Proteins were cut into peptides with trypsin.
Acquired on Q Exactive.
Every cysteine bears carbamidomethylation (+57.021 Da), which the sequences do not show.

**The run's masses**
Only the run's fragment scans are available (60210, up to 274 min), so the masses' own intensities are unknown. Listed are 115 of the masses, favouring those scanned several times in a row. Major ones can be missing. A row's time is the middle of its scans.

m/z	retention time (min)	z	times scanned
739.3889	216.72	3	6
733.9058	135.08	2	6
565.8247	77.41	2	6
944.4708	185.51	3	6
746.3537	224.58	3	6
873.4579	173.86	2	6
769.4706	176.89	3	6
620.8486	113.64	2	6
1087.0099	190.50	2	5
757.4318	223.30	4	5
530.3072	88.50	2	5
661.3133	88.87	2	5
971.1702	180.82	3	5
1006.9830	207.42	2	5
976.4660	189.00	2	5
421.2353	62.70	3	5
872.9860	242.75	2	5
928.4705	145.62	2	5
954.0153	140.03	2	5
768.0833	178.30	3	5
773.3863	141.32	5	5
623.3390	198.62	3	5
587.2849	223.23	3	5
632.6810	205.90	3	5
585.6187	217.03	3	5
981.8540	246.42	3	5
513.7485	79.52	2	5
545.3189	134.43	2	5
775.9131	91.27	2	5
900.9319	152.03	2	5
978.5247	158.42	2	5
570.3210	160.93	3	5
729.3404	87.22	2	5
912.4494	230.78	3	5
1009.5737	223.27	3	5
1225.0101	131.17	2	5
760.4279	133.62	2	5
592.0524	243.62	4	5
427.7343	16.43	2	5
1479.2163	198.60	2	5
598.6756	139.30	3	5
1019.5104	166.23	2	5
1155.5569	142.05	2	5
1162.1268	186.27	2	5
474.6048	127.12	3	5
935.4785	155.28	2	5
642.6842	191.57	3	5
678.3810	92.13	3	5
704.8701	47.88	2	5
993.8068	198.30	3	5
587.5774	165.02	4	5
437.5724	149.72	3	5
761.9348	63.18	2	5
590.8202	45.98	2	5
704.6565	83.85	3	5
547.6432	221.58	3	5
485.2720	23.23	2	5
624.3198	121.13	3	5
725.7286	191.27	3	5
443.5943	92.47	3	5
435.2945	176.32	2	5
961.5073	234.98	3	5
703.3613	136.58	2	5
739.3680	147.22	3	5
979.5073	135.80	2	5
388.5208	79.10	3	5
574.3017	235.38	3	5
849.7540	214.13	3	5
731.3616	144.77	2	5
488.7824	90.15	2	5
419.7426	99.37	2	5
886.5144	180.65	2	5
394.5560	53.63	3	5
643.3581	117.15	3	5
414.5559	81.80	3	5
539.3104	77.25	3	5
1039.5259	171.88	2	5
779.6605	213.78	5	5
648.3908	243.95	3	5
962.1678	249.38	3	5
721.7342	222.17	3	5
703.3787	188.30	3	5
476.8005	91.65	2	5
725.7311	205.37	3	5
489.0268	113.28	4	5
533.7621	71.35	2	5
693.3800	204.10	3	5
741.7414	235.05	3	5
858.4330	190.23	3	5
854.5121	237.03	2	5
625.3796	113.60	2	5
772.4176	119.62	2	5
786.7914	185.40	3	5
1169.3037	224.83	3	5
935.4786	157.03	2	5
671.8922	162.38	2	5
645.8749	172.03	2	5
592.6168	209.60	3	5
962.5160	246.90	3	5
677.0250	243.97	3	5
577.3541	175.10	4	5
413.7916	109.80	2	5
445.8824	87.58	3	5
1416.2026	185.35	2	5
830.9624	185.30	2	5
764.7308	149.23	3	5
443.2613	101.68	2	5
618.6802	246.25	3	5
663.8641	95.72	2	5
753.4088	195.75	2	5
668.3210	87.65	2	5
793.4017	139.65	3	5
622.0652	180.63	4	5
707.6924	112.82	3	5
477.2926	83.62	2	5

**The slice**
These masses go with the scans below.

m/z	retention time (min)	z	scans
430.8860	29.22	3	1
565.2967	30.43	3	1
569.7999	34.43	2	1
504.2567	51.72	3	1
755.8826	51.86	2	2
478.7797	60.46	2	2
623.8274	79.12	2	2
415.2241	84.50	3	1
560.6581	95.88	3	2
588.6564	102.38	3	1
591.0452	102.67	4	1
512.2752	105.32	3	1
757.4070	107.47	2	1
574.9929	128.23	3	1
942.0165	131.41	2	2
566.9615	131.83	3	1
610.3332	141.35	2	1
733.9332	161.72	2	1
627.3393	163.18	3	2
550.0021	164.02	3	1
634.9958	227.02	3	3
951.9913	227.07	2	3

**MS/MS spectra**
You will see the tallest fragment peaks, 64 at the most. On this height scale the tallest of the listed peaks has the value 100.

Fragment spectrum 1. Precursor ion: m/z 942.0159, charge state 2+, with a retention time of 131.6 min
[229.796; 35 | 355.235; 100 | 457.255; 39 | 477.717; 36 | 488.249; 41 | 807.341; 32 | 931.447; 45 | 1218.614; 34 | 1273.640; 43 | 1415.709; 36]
Suggested sequence: LIQIAATQLSDQLPESR 90%
Labelled peaks:
355.235 b3
931.447 y8
1273.640 y11
488.249 y4
1415.709 y13

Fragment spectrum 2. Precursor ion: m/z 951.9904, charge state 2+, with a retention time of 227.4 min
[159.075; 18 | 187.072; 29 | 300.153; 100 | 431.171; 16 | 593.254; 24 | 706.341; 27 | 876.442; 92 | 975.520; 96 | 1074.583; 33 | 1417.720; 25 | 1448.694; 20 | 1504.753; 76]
Suggested sequence: GELVSDDLVVGIIDEAMK 99%
Labelled peaks:
300.153 b3
975.520 y9
876.442 y8
1504.753 y14
1074.583 y10
187.072 b2
706.341 y6
1417.720 y13
593.254 y5
159.075 a2

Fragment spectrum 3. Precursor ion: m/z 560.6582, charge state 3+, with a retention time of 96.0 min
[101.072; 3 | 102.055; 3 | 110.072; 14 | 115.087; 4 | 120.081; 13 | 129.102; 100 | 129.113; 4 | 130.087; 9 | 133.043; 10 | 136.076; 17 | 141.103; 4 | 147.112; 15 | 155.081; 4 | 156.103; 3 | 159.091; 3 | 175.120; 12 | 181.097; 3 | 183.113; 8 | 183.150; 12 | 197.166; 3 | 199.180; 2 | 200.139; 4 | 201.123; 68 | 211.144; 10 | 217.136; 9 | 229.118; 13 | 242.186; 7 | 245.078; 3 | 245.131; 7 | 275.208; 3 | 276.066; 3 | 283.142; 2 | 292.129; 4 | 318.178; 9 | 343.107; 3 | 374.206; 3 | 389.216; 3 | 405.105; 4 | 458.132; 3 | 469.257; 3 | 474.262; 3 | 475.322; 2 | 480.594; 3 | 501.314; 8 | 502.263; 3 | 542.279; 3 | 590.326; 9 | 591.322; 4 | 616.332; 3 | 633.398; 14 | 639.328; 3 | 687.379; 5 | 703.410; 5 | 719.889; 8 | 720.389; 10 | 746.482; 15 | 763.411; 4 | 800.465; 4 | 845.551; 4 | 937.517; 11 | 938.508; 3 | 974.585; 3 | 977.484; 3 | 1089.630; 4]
Suggested sequence: KIPLYQHIANLAGNK 99%
Labelled peaks:
129.102 y1-H2O
136.076 immonium Y
147.112 y1
110.072 immonium H
937.517 y9
720.389 y13++ 13C
130.087 y1-NH3
318.178 y3
719.889 y13++
242.186 b2
687.379 y7
800.465 y8
469.257 y9++
101.072 immonium Q
616.332 y6
389.216 y4

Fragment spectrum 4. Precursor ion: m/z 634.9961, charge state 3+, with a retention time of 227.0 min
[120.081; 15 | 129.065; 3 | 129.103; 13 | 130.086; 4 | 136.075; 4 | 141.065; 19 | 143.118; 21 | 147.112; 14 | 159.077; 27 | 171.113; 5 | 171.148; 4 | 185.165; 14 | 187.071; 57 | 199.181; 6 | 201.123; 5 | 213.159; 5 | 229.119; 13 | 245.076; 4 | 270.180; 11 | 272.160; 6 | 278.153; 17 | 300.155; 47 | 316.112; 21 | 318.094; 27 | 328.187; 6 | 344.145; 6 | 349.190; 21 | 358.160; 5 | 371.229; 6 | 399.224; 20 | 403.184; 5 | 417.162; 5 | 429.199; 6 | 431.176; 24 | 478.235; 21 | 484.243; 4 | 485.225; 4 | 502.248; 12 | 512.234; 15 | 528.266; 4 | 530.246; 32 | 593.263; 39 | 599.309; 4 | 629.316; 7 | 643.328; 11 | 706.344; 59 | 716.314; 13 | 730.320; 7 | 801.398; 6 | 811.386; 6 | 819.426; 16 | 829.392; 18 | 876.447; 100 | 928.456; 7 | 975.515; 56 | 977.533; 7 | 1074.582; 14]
Same neutral mass as scan 2, at another charge and at about the same time. The peaks in common include that scan's b2, b3, y5, y6, y8, y9 and y10.
Suggested sequence: GELVSDDLVVGIIDEAMK 99%
Labelled peaks:
876.447 y8
706.344 y6
187.071 b2
975.515 y9
300.155 b3
593.263 y5
318.094 int. SDD
159.077 a2
431.176 int. SDDL
316.112 int. DEA
349.190 y3
143.118 int. GI-CO
478.235 y4
399.224 b4
829.392 b8
278.153 y2
819.426 y7
1074.582 y10
185.165 int. LV-CO
147.112 y1
716.314 b7
129.103 y1-H2O
229.119 int. DL
270.180 int. VGI
629.316 parent-NH3+++
928.456 b9
429.199 int. IDEA
328.187 int. DLV
344.145 int. DDL
811.386 b8-H2O
371.229 a4
272.160 a3
801.398 a8
213.159 int. LV
417.162 int. VSDD
201.123 int. DL-CO
171.113 int. GI
358.160 int. IDE
130.086 y1-NH3
245.076 int. DE

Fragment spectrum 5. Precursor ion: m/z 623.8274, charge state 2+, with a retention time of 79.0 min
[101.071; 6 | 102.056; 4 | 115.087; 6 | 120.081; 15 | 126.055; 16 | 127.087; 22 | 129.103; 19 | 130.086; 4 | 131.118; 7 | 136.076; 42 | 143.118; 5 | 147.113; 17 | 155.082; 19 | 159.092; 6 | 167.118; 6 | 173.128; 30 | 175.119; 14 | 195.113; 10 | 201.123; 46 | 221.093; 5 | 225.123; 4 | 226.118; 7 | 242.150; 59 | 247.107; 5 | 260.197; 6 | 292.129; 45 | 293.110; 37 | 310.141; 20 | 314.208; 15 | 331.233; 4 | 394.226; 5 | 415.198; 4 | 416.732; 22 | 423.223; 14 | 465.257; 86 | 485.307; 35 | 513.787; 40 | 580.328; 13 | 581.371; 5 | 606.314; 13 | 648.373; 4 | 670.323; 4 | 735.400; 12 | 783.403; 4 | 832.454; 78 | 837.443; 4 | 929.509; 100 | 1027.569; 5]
Suggested sequence: YGPPPSYPQLK 99%
Labelled peaks:
929.509 y8
465.257 y8++
832.454 y7
242.150 int. QL
136.076 immonium Y
513.787 y9++
485.307 y4
416.732 y7++
127.087 int. GP-CO
129.103 y1-H2O
155.082 int. GP
147.113 y1
735.400 y6
195.113 int. PP
226.118 int. PQ
260.197 y2
101.071 immonium Q
167.118 int. PP-CO
221.093 b2
648.373 y5
670.323 int. PPSYPQ
130.086 y1-NH3
415.198 b4

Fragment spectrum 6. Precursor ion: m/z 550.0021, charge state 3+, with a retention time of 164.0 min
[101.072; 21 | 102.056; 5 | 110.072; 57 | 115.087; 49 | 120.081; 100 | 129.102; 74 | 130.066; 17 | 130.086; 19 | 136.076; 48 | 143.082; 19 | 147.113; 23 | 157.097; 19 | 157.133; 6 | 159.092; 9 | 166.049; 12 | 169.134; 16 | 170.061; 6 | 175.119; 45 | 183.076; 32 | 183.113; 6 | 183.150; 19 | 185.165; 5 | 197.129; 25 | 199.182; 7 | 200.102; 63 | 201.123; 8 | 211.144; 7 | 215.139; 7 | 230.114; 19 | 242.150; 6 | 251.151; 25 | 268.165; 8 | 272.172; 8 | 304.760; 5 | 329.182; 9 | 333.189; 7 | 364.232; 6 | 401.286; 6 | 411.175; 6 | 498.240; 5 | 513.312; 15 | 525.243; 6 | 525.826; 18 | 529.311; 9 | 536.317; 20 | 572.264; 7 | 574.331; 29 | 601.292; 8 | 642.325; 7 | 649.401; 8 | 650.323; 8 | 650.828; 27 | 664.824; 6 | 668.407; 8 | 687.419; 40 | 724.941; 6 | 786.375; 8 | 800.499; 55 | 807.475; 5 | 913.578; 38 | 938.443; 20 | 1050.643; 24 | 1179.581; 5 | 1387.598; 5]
Suggested sequence: AQITAIHLIIGTLQR 99%
Labelled peaks:
200.102 b2
110.072 immonium H
800.499 y7
175.119 y1
687.419 y6
913.578 y8
183.076 b2-NH3
574.331 y5
1050.643 y9
101.072 immonium Q
525.826 y9++
668.407 y12++
364.232 int. IHL
724.941 y13++

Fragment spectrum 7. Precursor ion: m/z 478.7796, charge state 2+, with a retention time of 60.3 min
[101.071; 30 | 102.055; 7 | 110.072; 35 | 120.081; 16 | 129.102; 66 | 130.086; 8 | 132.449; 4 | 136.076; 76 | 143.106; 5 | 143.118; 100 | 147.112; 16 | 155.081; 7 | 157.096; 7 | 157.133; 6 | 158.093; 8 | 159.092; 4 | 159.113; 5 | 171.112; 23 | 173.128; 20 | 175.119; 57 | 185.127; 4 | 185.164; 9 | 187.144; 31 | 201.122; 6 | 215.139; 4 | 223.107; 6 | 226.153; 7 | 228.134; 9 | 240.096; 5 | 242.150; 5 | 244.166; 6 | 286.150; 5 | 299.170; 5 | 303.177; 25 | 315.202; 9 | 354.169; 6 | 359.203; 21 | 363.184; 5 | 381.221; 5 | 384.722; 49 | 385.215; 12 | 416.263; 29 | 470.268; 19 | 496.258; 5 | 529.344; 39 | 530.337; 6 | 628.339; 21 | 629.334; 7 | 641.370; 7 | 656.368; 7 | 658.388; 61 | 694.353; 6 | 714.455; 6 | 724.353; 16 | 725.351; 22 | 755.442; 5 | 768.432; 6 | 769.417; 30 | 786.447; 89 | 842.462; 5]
Suggested sequence: AVQELLQR 95%
Labelled peaks:
143.118 a2
786.447 y6
658.388 y5
175.119 y1
384.722 y6-H2O++
529.344 y4
769.417 y6-NH3
101.071 immonium Q
416.263 y3
303.177 y2
171.112 b2
470.268 parent-NH3++
385.215 y6-NH3++
228.134 int. VQ
158.093 y1-NH3
102.055 immonium E
641.370 y5-NH3
768.432 y6-H2O
299.170 b3
242.150 int. LQ
286.150 y2-NH3

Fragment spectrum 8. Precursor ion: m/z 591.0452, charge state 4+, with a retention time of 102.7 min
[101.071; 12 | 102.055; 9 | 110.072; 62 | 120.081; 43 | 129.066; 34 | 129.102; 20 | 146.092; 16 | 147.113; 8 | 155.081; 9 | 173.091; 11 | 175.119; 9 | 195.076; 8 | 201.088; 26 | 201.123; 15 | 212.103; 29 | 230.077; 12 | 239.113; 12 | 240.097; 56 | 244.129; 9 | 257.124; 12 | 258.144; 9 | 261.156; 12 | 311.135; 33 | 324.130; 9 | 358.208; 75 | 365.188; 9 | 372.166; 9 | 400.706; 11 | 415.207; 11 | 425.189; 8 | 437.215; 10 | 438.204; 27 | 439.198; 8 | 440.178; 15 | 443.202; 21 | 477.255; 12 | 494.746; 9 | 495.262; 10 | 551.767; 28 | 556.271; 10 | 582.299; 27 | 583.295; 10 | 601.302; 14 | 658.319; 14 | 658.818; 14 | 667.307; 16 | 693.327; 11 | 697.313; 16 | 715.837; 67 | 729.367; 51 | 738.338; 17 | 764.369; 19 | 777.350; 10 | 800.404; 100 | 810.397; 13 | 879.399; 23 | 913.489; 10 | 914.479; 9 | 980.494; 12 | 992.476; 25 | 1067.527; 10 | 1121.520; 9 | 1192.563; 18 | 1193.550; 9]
Suggested sequence: QQAEIDAHIGGVNDIAFSHPNK 90%
Labelled peaks:
800.404 y7
358.208 y3
715.837 b14-H2O++
110.072 immonium H
240.097 b2-NH3
729.367 y6
120.081 immonium F
311.135 b3-NH3
212.103 int. PN
551.767 b11-H2O++
438.204 b8-H2O++
582.299 y5
201.088 int. AE
443.202 int. AFSH
129.102 y1-H2O
738.338 b7-H2O
667.307 b6-H2O
440.178 b4-NH3
601.302 b12-H2O++
658.818 b13-NH3++
658.319 b13-H2O++
257.124 b2
477.255 y4-H2O
261.156 y2
239.113 b2-H2O
230.077 int. ND
101.071 a1
400.706 y7++
173.091 int. AE-CO
495.262 y4
437.215 int. IDAH
913.489 y8
244.129 y2-NH3
324.130 int. DAH
365.188 y6++
372.166 int. FSH
494.746 b9-H2O++
102.055 immonium E
147.113 y1
439.198 b4-H2O

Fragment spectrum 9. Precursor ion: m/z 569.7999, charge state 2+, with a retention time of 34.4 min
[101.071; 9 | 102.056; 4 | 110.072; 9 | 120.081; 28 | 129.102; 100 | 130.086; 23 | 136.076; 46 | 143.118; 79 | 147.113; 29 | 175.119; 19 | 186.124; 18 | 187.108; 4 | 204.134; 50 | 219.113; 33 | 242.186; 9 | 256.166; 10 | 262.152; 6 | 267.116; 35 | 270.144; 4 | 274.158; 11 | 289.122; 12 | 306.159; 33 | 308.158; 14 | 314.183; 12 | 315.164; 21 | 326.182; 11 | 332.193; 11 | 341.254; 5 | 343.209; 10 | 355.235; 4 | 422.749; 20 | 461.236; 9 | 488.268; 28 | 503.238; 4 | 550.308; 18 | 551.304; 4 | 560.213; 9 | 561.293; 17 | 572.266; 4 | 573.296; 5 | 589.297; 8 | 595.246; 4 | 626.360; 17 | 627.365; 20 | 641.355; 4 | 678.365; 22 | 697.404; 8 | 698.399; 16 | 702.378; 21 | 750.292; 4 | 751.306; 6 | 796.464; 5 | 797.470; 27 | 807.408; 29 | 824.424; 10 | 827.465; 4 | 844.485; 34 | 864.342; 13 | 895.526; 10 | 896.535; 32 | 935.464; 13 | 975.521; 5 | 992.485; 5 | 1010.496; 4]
Suggested sequence: KGEFDMVKGK 55%; else other 45%
Labelled peaks:
129.102 y1-H2O
204.134 y2
807.408 y7-NH3
147.113 y1
120.081 immonium F
130.086 y1-NH3
315.164 b3
186.124 b2
935.464 b8
824.424 y7
992.485 b9
102.056 immonium E
1010.496 y9
187.108 y2-NH3

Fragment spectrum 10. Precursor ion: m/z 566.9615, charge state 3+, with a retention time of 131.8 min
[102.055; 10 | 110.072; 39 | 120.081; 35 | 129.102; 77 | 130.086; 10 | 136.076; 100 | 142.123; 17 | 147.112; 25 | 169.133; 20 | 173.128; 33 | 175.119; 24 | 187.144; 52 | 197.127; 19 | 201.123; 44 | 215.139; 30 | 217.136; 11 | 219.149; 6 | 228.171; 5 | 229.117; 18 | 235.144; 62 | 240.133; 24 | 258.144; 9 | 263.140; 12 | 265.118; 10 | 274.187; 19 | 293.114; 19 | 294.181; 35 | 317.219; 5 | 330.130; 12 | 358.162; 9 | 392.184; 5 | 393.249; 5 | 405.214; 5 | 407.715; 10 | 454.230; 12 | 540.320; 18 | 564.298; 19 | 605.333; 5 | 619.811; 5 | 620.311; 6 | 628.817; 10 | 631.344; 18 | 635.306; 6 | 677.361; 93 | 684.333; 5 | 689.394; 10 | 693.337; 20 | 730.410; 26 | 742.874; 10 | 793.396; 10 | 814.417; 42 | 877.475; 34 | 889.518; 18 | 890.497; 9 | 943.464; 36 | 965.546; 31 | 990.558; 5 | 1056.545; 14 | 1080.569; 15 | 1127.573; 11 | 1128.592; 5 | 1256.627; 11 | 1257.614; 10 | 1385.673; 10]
Suggested sequence: unidentified

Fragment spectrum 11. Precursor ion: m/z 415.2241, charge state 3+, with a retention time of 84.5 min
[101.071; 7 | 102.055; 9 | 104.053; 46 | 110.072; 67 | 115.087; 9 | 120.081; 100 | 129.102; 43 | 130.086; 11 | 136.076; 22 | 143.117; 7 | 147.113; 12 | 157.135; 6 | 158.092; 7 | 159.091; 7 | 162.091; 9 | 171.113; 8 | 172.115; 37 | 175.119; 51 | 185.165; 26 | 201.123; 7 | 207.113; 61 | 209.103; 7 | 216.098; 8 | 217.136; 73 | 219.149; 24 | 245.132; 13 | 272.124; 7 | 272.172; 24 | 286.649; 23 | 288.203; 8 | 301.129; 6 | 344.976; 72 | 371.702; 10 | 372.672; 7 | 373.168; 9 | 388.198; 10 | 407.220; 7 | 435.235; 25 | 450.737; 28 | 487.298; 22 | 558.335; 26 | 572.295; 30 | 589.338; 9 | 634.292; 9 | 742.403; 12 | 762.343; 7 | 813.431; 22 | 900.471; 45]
Suggested sequence: MLVSAGIHYPR 50%; else MLVSAGLHYPR 50%
Mass alone cannot separate the I and L versions.
Labelled peaks, assuming the first:
217.136 a2
110.072 immonium H
175.119 y1
104.053 immonium M
900.471 y8
572.295 y4
450.737 y8++
435.235 y3
272.172 y2
286.649 y4++
136.076 immonium Y
813.431 y7
245.132 b2
742.403 y6
371.702 y6++
171.113 int. GI
216.098 int. SAG
407.220 y7++
143.117 int. GI-CO
158.092 y1-NH3
301.129 int. HY

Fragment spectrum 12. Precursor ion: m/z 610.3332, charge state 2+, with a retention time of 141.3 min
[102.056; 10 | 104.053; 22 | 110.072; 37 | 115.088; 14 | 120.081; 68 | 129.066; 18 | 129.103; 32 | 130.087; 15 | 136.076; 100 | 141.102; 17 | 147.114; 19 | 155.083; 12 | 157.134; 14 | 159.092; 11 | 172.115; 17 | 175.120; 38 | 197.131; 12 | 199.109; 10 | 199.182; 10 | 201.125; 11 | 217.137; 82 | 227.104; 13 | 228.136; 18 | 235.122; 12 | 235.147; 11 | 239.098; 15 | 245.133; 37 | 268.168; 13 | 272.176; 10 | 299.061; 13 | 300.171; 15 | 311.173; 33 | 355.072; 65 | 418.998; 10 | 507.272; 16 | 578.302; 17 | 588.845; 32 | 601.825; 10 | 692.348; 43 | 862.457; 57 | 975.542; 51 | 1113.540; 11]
Suggested sequence: MLLGLNAAGFGR 99%
Labelled peaks:
217.137 a2
120.081 immonium F
862.457 y9
975.542 y10
692.348 y7
175.120 y1
245.133 b2
104.053 immonium M
129.066 int. AG
228.136 int. LN
578.302 y6
507.272 y5
601.825 parent-NH3++

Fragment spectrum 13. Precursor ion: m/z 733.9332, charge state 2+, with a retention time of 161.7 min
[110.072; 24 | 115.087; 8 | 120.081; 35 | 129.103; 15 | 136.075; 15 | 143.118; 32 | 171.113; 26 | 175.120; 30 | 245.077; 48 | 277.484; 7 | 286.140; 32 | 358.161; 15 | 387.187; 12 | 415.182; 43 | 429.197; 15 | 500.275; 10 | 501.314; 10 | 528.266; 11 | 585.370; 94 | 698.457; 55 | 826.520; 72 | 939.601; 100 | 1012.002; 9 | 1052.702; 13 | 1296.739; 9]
Suggested sequence: none found

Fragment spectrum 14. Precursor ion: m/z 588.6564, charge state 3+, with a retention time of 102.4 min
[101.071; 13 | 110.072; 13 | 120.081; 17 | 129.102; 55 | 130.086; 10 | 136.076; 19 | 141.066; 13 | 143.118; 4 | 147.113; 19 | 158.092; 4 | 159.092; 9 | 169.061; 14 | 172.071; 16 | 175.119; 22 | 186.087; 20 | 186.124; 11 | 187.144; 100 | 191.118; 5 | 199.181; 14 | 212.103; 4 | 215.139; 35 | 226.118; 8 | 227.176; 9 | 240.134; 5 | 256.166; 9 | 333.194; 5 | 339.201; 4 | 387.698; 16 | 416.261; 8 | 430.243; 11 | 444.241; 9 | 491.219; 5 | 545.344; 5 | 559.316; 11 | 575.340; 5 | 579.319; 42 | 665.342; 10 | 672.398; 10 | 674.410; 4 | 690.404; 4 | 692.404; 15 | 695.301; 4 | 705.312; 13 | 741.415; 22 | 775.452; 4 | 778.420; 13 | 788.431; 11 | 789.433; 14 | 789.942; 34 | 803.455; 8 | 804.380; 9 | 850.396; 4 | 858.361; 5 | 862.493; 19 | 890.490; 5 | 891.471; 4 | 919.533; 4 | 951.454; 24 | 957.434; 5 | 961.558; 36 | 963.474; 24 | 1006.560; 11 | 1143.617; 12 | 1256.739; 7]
Suggested sequence: ANPPQLHSNLLYIQR 99%
Labelled peaks:
579.319 y4
789.942 y13++
741.415 y12++
175.119 y1
186.087 b2
136.076 immonium Y
692.404 y5
169.061 b2-NH3
110.072 immonium H
101.071 immonium Q
1143.617 y9
1006.560 y8
416.261 y3
491.219 b5-NH3
919.533 y7
339.201 int. PQL
158.092 a2

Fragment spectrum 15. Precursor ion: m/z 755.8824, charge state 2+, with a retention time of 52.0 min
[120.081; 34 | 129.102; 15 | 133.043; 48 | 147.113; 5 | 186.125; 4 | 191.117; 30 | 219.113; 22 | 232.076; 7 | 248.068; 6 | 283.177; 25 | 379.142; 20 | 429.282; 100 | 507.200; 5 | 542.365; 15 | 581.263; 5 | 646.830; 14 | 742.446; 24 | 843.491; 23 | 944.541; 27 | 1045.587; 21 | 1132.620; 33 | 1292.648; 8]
Suggested sequence: FACSTTTAELPGKK 99%
Labelled peaks:
429.282 y4
133.043 immonium C(cam)
120.081 immonium F
1132.620 y11
191.117 a2
944.541 y9
283.177 int. PGK
742.446 y7
843.491 y8
219.113 b2
1045.587 y10
379.142 b3
542.365 y5
129.102 y1-H2O
646.830 y12++
1292.648 y12
232.076 int. AC
248.068 int. CS
147.113 y1
186.125 int. GK

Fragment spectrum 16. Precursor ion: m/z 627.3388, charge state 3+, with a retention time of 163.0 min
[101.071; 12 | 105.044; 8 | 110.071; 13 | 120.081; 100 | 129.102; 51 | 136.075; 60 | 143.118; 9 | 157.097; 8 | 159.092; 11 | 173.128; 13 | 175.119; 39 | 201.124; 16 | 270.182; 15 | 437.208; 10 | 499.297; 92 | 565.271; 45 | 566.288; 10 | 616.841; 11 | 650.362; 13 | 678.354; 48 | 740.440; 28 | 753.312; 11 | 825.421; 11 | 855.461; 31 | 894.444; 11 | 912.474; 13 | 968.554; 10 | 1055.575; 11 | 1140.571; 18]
Suggested sequence: HEGLQIFSIDIQPGGIR 99%
Labelled peaks:
120.081 immonium F
499.297 y5
678.354 b6
565.271 b5
175.119 y1
855.461 y8
740.440 y7
1140.571 b10
201.124 int. SI
110.071 immonium H
912.474 b8
173.128 int. SI-CO
650.362 a6
101.071 immonium Q
1055.575 y10
825.421 b7
894.444 b8-H2O
968.554 y9
437.208 b4

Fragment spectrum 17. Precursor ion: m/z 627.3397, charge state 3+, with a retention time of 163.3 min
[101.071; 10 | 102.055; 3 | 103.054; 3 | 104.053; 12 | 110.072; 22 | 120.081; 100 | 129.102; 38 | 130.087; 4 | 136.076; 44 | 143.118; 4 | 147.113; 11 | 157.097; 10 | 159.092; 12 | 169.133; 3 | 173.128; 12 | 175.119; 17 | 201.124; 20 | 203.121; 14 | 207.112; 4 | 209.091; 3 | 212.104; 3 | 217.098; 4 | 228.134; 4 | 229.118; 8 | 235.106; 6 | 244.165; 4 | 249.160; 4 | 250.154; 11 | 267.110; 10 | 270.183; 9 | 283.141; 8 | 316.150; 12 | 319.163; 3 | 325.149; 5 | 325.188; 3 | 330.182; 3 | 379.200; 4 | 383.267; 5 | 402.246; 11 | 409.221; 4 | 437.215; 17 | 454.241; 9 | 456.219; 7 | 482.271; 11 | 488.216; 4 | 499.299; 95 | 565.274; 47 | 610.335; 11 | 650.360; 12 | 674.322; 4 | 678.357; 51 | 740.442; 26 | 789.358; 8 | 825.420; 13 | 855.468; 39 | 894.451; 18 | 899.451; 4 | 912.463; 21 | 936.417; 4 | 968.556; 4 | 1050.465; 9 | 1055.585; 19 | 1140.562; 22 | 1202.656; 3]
Same precursor as scan 16 and at about the same time. Recurring here: scan 16's b8, b10, y1, y5, y7, y8, y9 and y10.
Suggested sequence: HEGLQIFSIDIQPGGIR 99%
Labelled peaks:
120.081 immonium F
499.299 y5
678.357 b6
565.274 b5
855.468 y8
740.442 y7
1140.562 b10
110.072 immonium H
912.463 b8
201.124 int. SI
1055.585 y10
894.451 b8-H2O
175.119 y1
437.215 b4
825.420 b7
173.128 int. SI-CO
650.360 a6
316.150 int. SID
402.246 y4
610.335 y6-NH3
250.154 y5++
482.271 y5-NH3
101.071 immonium Q
267.110 b2
283.141 b5++
229.118 int. ID
235.106 int. FS
409.221 a4
217.098 int. FS-H2O
968.556 y9
207.112 int. FS-CO
228.134 int. GGI
212.104 int. PGG
102.055 immonium E
1202.656 y11
325.188 int. PGGI

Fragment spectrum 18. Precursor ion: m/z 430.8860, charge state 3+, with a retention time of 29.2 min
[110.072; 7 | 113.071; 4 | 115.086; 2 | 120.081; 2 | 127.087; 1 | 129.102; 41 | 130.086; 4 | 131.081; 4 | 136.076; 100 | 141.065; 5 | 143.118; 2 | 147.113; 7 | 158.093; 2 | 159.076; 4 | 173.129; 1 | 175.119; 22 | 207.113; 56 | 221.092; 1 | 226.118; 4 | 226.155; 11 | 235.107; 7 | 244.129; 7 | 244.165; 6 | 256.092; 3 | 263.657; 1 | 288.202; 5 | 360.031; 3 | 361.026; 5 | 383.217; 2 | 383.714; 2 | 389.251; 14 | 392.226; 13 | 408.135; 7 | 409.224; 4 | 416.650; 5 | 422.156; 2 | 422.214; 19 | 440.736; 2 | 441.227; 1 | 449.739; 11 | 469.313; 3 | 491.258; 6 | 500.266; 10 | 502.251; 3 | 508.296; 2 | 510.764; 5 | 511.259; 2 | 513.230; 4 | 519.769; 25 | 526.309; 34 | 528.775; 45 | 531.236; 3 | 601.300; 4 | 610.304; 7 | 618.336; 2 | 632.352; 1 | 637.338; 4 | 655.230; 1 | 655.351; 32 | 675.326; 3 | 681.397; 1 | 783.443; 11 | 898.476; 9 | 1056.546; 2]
Suggested sequence: YAGVHMLACLR 60%; else other 40%
Labelled peaks:
136.076 immonium Y
207.113 a2
528.775 y9++
175.119 y1
422.214 b8++
500.266 y8++
110.072 immonium H
235.107 b2
288.202 y2
1056.546 y9
158.093 y1-NH3
632.352 y5

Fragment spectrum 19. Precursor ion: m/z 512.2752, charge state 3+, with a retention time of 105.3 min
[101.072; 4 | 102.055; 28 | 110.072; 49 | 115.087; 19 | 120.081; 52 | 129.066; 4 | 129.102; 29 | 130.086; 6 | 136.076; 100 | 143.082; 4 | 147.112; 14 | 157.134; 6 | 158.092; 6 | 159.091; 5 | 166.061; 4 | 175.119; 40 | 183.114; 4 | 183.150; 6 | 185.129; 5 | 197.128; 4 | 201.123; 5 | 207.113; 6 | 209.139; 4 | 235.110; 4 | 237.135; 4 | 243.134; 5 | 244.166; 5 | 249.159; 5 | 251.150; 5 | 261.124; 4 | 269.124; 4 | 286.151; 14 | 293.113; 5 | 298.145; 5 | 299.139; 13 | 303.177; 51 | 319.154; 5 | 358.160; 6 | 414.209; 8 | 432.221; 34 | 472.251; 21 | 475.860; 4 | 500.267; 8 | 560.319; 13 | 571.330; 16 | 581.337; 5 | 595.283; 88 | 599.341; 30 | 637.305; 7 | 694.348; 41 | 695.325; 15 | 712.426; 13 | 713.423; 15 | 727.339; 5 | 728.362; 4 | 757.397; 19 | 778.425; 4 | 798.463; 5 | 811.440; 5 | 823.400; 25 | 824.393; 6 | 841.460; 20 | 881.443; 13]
Suggested sequence: KLEEVLEVYEQR 99%
Labelled peaks:
136.076 immonium Y
595.283 y4
303.177 y2
694.348 y5
175.119 y1
432.221 y3
599.341 b5
102.055 immonium E
823.400 y6
841.460 b7
286.151 y2-NH3
712.426 b6
414.209 y3-H2O
500.267 b4
358.160 int. EEV
158.092 y1-NH3
581.337 b5-H2O
298.145 y4++
243.134 int. LE
293.113 int. YE
101.072 immonium Q

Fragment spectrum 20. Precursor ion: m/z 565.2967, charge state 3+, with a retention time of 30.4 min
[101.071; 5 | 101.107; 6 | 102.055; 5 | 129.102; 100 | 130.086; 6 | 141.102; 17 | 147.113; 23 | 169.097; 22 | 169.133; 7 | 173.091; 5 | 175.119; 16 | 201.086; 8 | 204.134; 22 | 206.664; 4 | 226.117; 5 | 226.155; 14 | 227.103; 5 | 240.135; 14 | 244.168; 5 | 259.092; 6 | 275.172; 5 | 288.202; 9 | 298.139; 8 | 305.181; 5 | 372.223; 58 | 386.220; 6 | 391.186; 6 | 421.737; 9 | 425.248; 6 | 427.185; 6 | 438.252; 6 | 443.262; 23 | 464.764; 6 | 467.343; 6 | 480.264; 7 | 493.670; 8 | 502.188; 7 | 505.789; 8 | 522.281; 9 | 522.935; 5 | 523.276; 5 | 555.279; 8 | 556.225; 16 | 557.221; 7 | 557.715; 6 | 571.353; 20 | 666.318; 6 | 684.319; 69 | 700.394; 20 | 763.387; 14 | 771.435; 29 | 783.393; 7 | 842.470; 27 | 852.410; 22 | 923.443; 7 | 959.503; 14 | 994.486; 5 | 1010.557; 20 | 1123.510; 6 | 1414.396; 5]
Suggested sequence: KPAEEEPAAEKAPAAGK 98%
Labelled peaks:
129.102 y1-H2O
684.319 b6
771.435 y8
842.470 y9
443.262 y5
147.113 y1
204.134 y2
852.410 b8
1010.557 y11
556.225 int. PAEEE
240.135 int. PAA
226.155 b2
421.737 y9++
298.139 int. PAE
555.279 b5
505.789 y11++
923.443 b9
783.393 y16++
666.318 b6-H2O
101.107 a1
130.086 y1-NH3
386.220 y8++
391.186 b7++
427.185 int. PAEE
102.055 immonium E
275.172 y3

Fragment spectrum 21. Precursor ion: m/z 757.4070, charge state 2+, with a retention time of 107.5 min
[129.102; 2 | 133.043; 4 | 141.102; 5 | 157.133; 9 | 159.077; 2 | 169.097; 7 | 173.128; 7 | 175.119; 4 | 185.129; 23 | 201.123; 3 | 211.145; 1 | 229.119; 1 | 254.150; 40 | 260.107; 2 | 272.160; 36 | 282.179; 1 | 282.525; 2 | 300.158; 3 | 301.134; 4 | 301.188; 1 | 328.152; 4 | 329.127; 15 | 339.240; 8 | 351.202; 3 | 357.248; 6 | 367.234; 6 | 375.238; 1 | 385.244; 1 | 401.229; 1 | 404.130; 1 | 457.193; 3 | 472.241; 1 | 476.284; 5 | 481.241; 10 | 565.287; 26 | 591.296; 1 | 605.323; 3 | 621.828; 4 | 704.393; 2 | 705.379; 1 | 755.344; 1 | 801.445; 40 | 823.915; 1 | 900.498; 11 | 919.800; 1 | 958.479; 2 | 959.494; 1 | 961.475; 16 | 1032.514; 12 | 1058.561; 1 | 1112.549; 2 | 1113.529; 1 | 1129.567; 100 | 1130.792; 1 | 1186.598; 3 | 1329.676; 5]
Suggested sequence: LASLPACPVETSLR 99%
Labelled peaks:
1129.567 y10
254.150 b3-H2O
801.445 y7
272.160 b3
565.287 y10++
185.129 b2
961.475 y8
329.127 int. PAC
1032.514 y9
481.241 y8++
157.133 a2
173.128 int. SL-CO
169.097 int. PA
367.234 b4-H2O
357.248 a4
1329.676 y12
141.102 int. PA-CO
476.284 y4
133.043 immonium C(cam)
175.119 y1
621.828 y11++
605.323 y5
201.123 int. SL
1112.549 y10-NH3
159.077 int. AS
704.393 y6
472.241 y8-H2O++
229.119 int. VE
375.238 y3
282.179 int. LPA
211.145 int. LP
401.229 y7++
385.244 b4

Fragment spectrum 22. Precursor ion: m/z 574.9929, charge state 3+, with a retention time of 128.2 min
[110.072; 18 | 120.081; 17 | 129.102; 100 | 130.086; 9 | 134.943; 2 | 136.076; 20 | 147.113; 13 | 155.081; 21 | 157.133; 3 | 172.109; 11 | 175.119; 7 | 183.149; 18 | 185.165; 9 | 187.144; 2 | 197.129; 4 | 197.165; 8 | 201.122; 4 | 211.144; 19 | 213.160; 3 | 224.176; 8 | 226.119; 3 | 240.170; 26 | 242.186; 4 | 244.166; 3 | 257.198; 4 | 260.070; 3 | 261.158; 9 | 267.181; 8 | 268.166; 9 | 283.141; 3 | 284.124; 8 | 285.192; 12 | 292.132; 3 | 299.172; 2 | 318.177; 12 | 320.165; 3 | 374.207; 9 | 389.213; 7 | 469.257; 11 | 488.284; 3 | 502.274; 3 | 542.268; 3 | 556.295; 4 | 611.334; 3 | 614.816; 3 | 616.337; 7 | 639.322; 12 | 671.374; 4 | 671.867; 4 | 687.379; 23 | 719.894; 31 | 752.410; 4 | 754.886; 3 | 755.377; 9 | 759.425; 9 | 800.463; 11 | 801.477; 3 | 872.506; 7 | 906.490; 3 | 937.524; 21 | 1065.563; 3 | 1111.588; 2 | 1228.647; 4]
Compared with scan 3, this peptide measures about 43.00 Da heavier. Shared peaks include that scan's y3, y4, y6, y7, y8, y9, y9++ and y13++. Shifted by that mass: that scan's b2 to 285.192.
Suggested sequence: [+43.0058]-KIPLYQHIANLAGNK 90%
Labelled peaks:
129.102 y1-H2O
719.894 y13++
687.379 y7
937.524 y9
136.076 immonium Y
211.144 int. IP
183.149 int. IP-CO
110.072 immonium H
147.113 y1
285.192 b2
318.177 y3
639.322 int. PLYQH
469.257 y9++
172.109 b1
800.463 y8
261.158 y2
268.166 b2-NH3
130.086 y1-NH3
374.207 int. PLY
267.181 b2-H2O
389.213 y4
616.337 y6
671.374 y12++
257.198 a2
752.410 int. PLYQHI
1228.647 y11
906.490 b7-NH3
614.816 y11++
542.268 int. LYQH
292.132 int. YQ
1065.563 y10
611.334 b10++
299.172 int. IAN

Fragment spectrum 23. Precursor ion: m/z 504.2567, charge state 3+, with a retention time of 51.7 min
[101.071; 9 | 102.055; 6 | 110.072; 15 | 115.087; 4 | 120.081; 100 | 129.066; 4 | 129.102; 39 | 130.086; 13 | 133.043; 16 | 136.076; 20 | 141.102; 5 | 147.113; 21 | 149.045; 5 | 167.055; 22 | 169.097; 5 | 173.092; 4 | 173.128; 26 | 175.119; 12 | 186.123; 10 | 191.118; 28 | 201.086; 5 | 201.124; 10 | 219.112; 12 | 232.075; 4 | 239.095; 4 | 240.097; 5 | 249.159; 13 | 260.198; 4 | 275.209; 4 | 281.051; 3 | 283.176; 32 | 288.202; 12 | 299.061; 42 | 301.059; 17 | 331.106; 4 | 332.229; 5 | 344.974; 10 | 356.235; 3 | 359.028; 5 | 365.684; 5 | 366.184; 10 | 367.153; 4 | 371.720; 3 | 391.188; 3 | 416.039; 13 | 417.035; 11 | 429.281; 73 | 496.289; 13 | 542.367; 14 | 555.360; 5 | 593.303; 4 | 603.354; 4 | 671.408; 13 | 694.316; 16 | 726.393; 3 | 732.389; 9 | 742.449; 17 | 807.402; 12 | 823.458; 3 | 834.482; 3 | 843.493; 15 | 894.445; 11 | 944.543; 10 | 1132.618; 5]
Same neutral mass as scan 15, at another charge and at about the same time. Shared peaks include scan 15's b2, y1, y4, y5, y7, y8, y9 and y11.
Suggested sequence: FACSTTTAELPGKK 99%
Labelled peaks:
120.081 immonium F
429.281 y4
129.102 y1-H2O
283.176 int. PGK
191.118 a2
147.113 y1
742.449 y7
133.043 immonium C(cam)
843.493 y8
542.367 y5
671.408 y6
130.086 y1-NH3
219.112 b2
944.543 y9
102.055 immonium E
1132.618 y11
332.229 y3
275.209 y2

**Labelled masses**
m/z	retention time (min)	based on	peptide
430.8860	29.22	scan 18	YAGVHMLACLR (uncertain)
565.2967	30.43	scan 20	KPAEEEPAAEKAPAAGK
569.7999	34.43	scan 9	KGEFDMVKGK (uncertain)
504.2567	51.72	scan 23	FACSTTTAELPGKK
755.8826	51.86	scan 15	FACSTTTAELPGKK
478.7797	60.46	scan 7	AVQELLQR
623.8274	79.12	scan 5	YGPPPSYPQLK
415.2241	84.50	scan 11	MLVSAGIHYPR (I or L uncertain)
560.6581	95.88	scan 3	KIPLYQHIANLAGNK
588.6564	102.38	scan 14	ANPPQLHSNLLYIQR
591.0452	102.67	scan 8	QQAEIDAHIGGVNDIAFSHPNK
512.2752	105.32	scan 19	KLEEVLEVYEQR
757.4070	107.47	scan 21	LASLPACPVETSLR
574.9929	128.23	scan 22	[+43.0058]-KIPLYQHIANLAGNK
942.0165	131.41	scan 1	LIQIAATQLSDQLPESR
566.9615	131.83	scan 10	no label
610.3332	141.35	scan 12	MLLGLNAAGFGR
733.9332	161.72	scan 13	no label
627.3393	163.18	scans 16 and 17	HEGLQIFSIDIQPGGIR
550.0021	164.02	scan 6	AQITAIHLIIGTLQR
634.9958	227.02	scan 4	GELVSDDLVVGIIDEAMK
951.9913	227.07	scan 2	GELVSDDLVVGIIDEAMK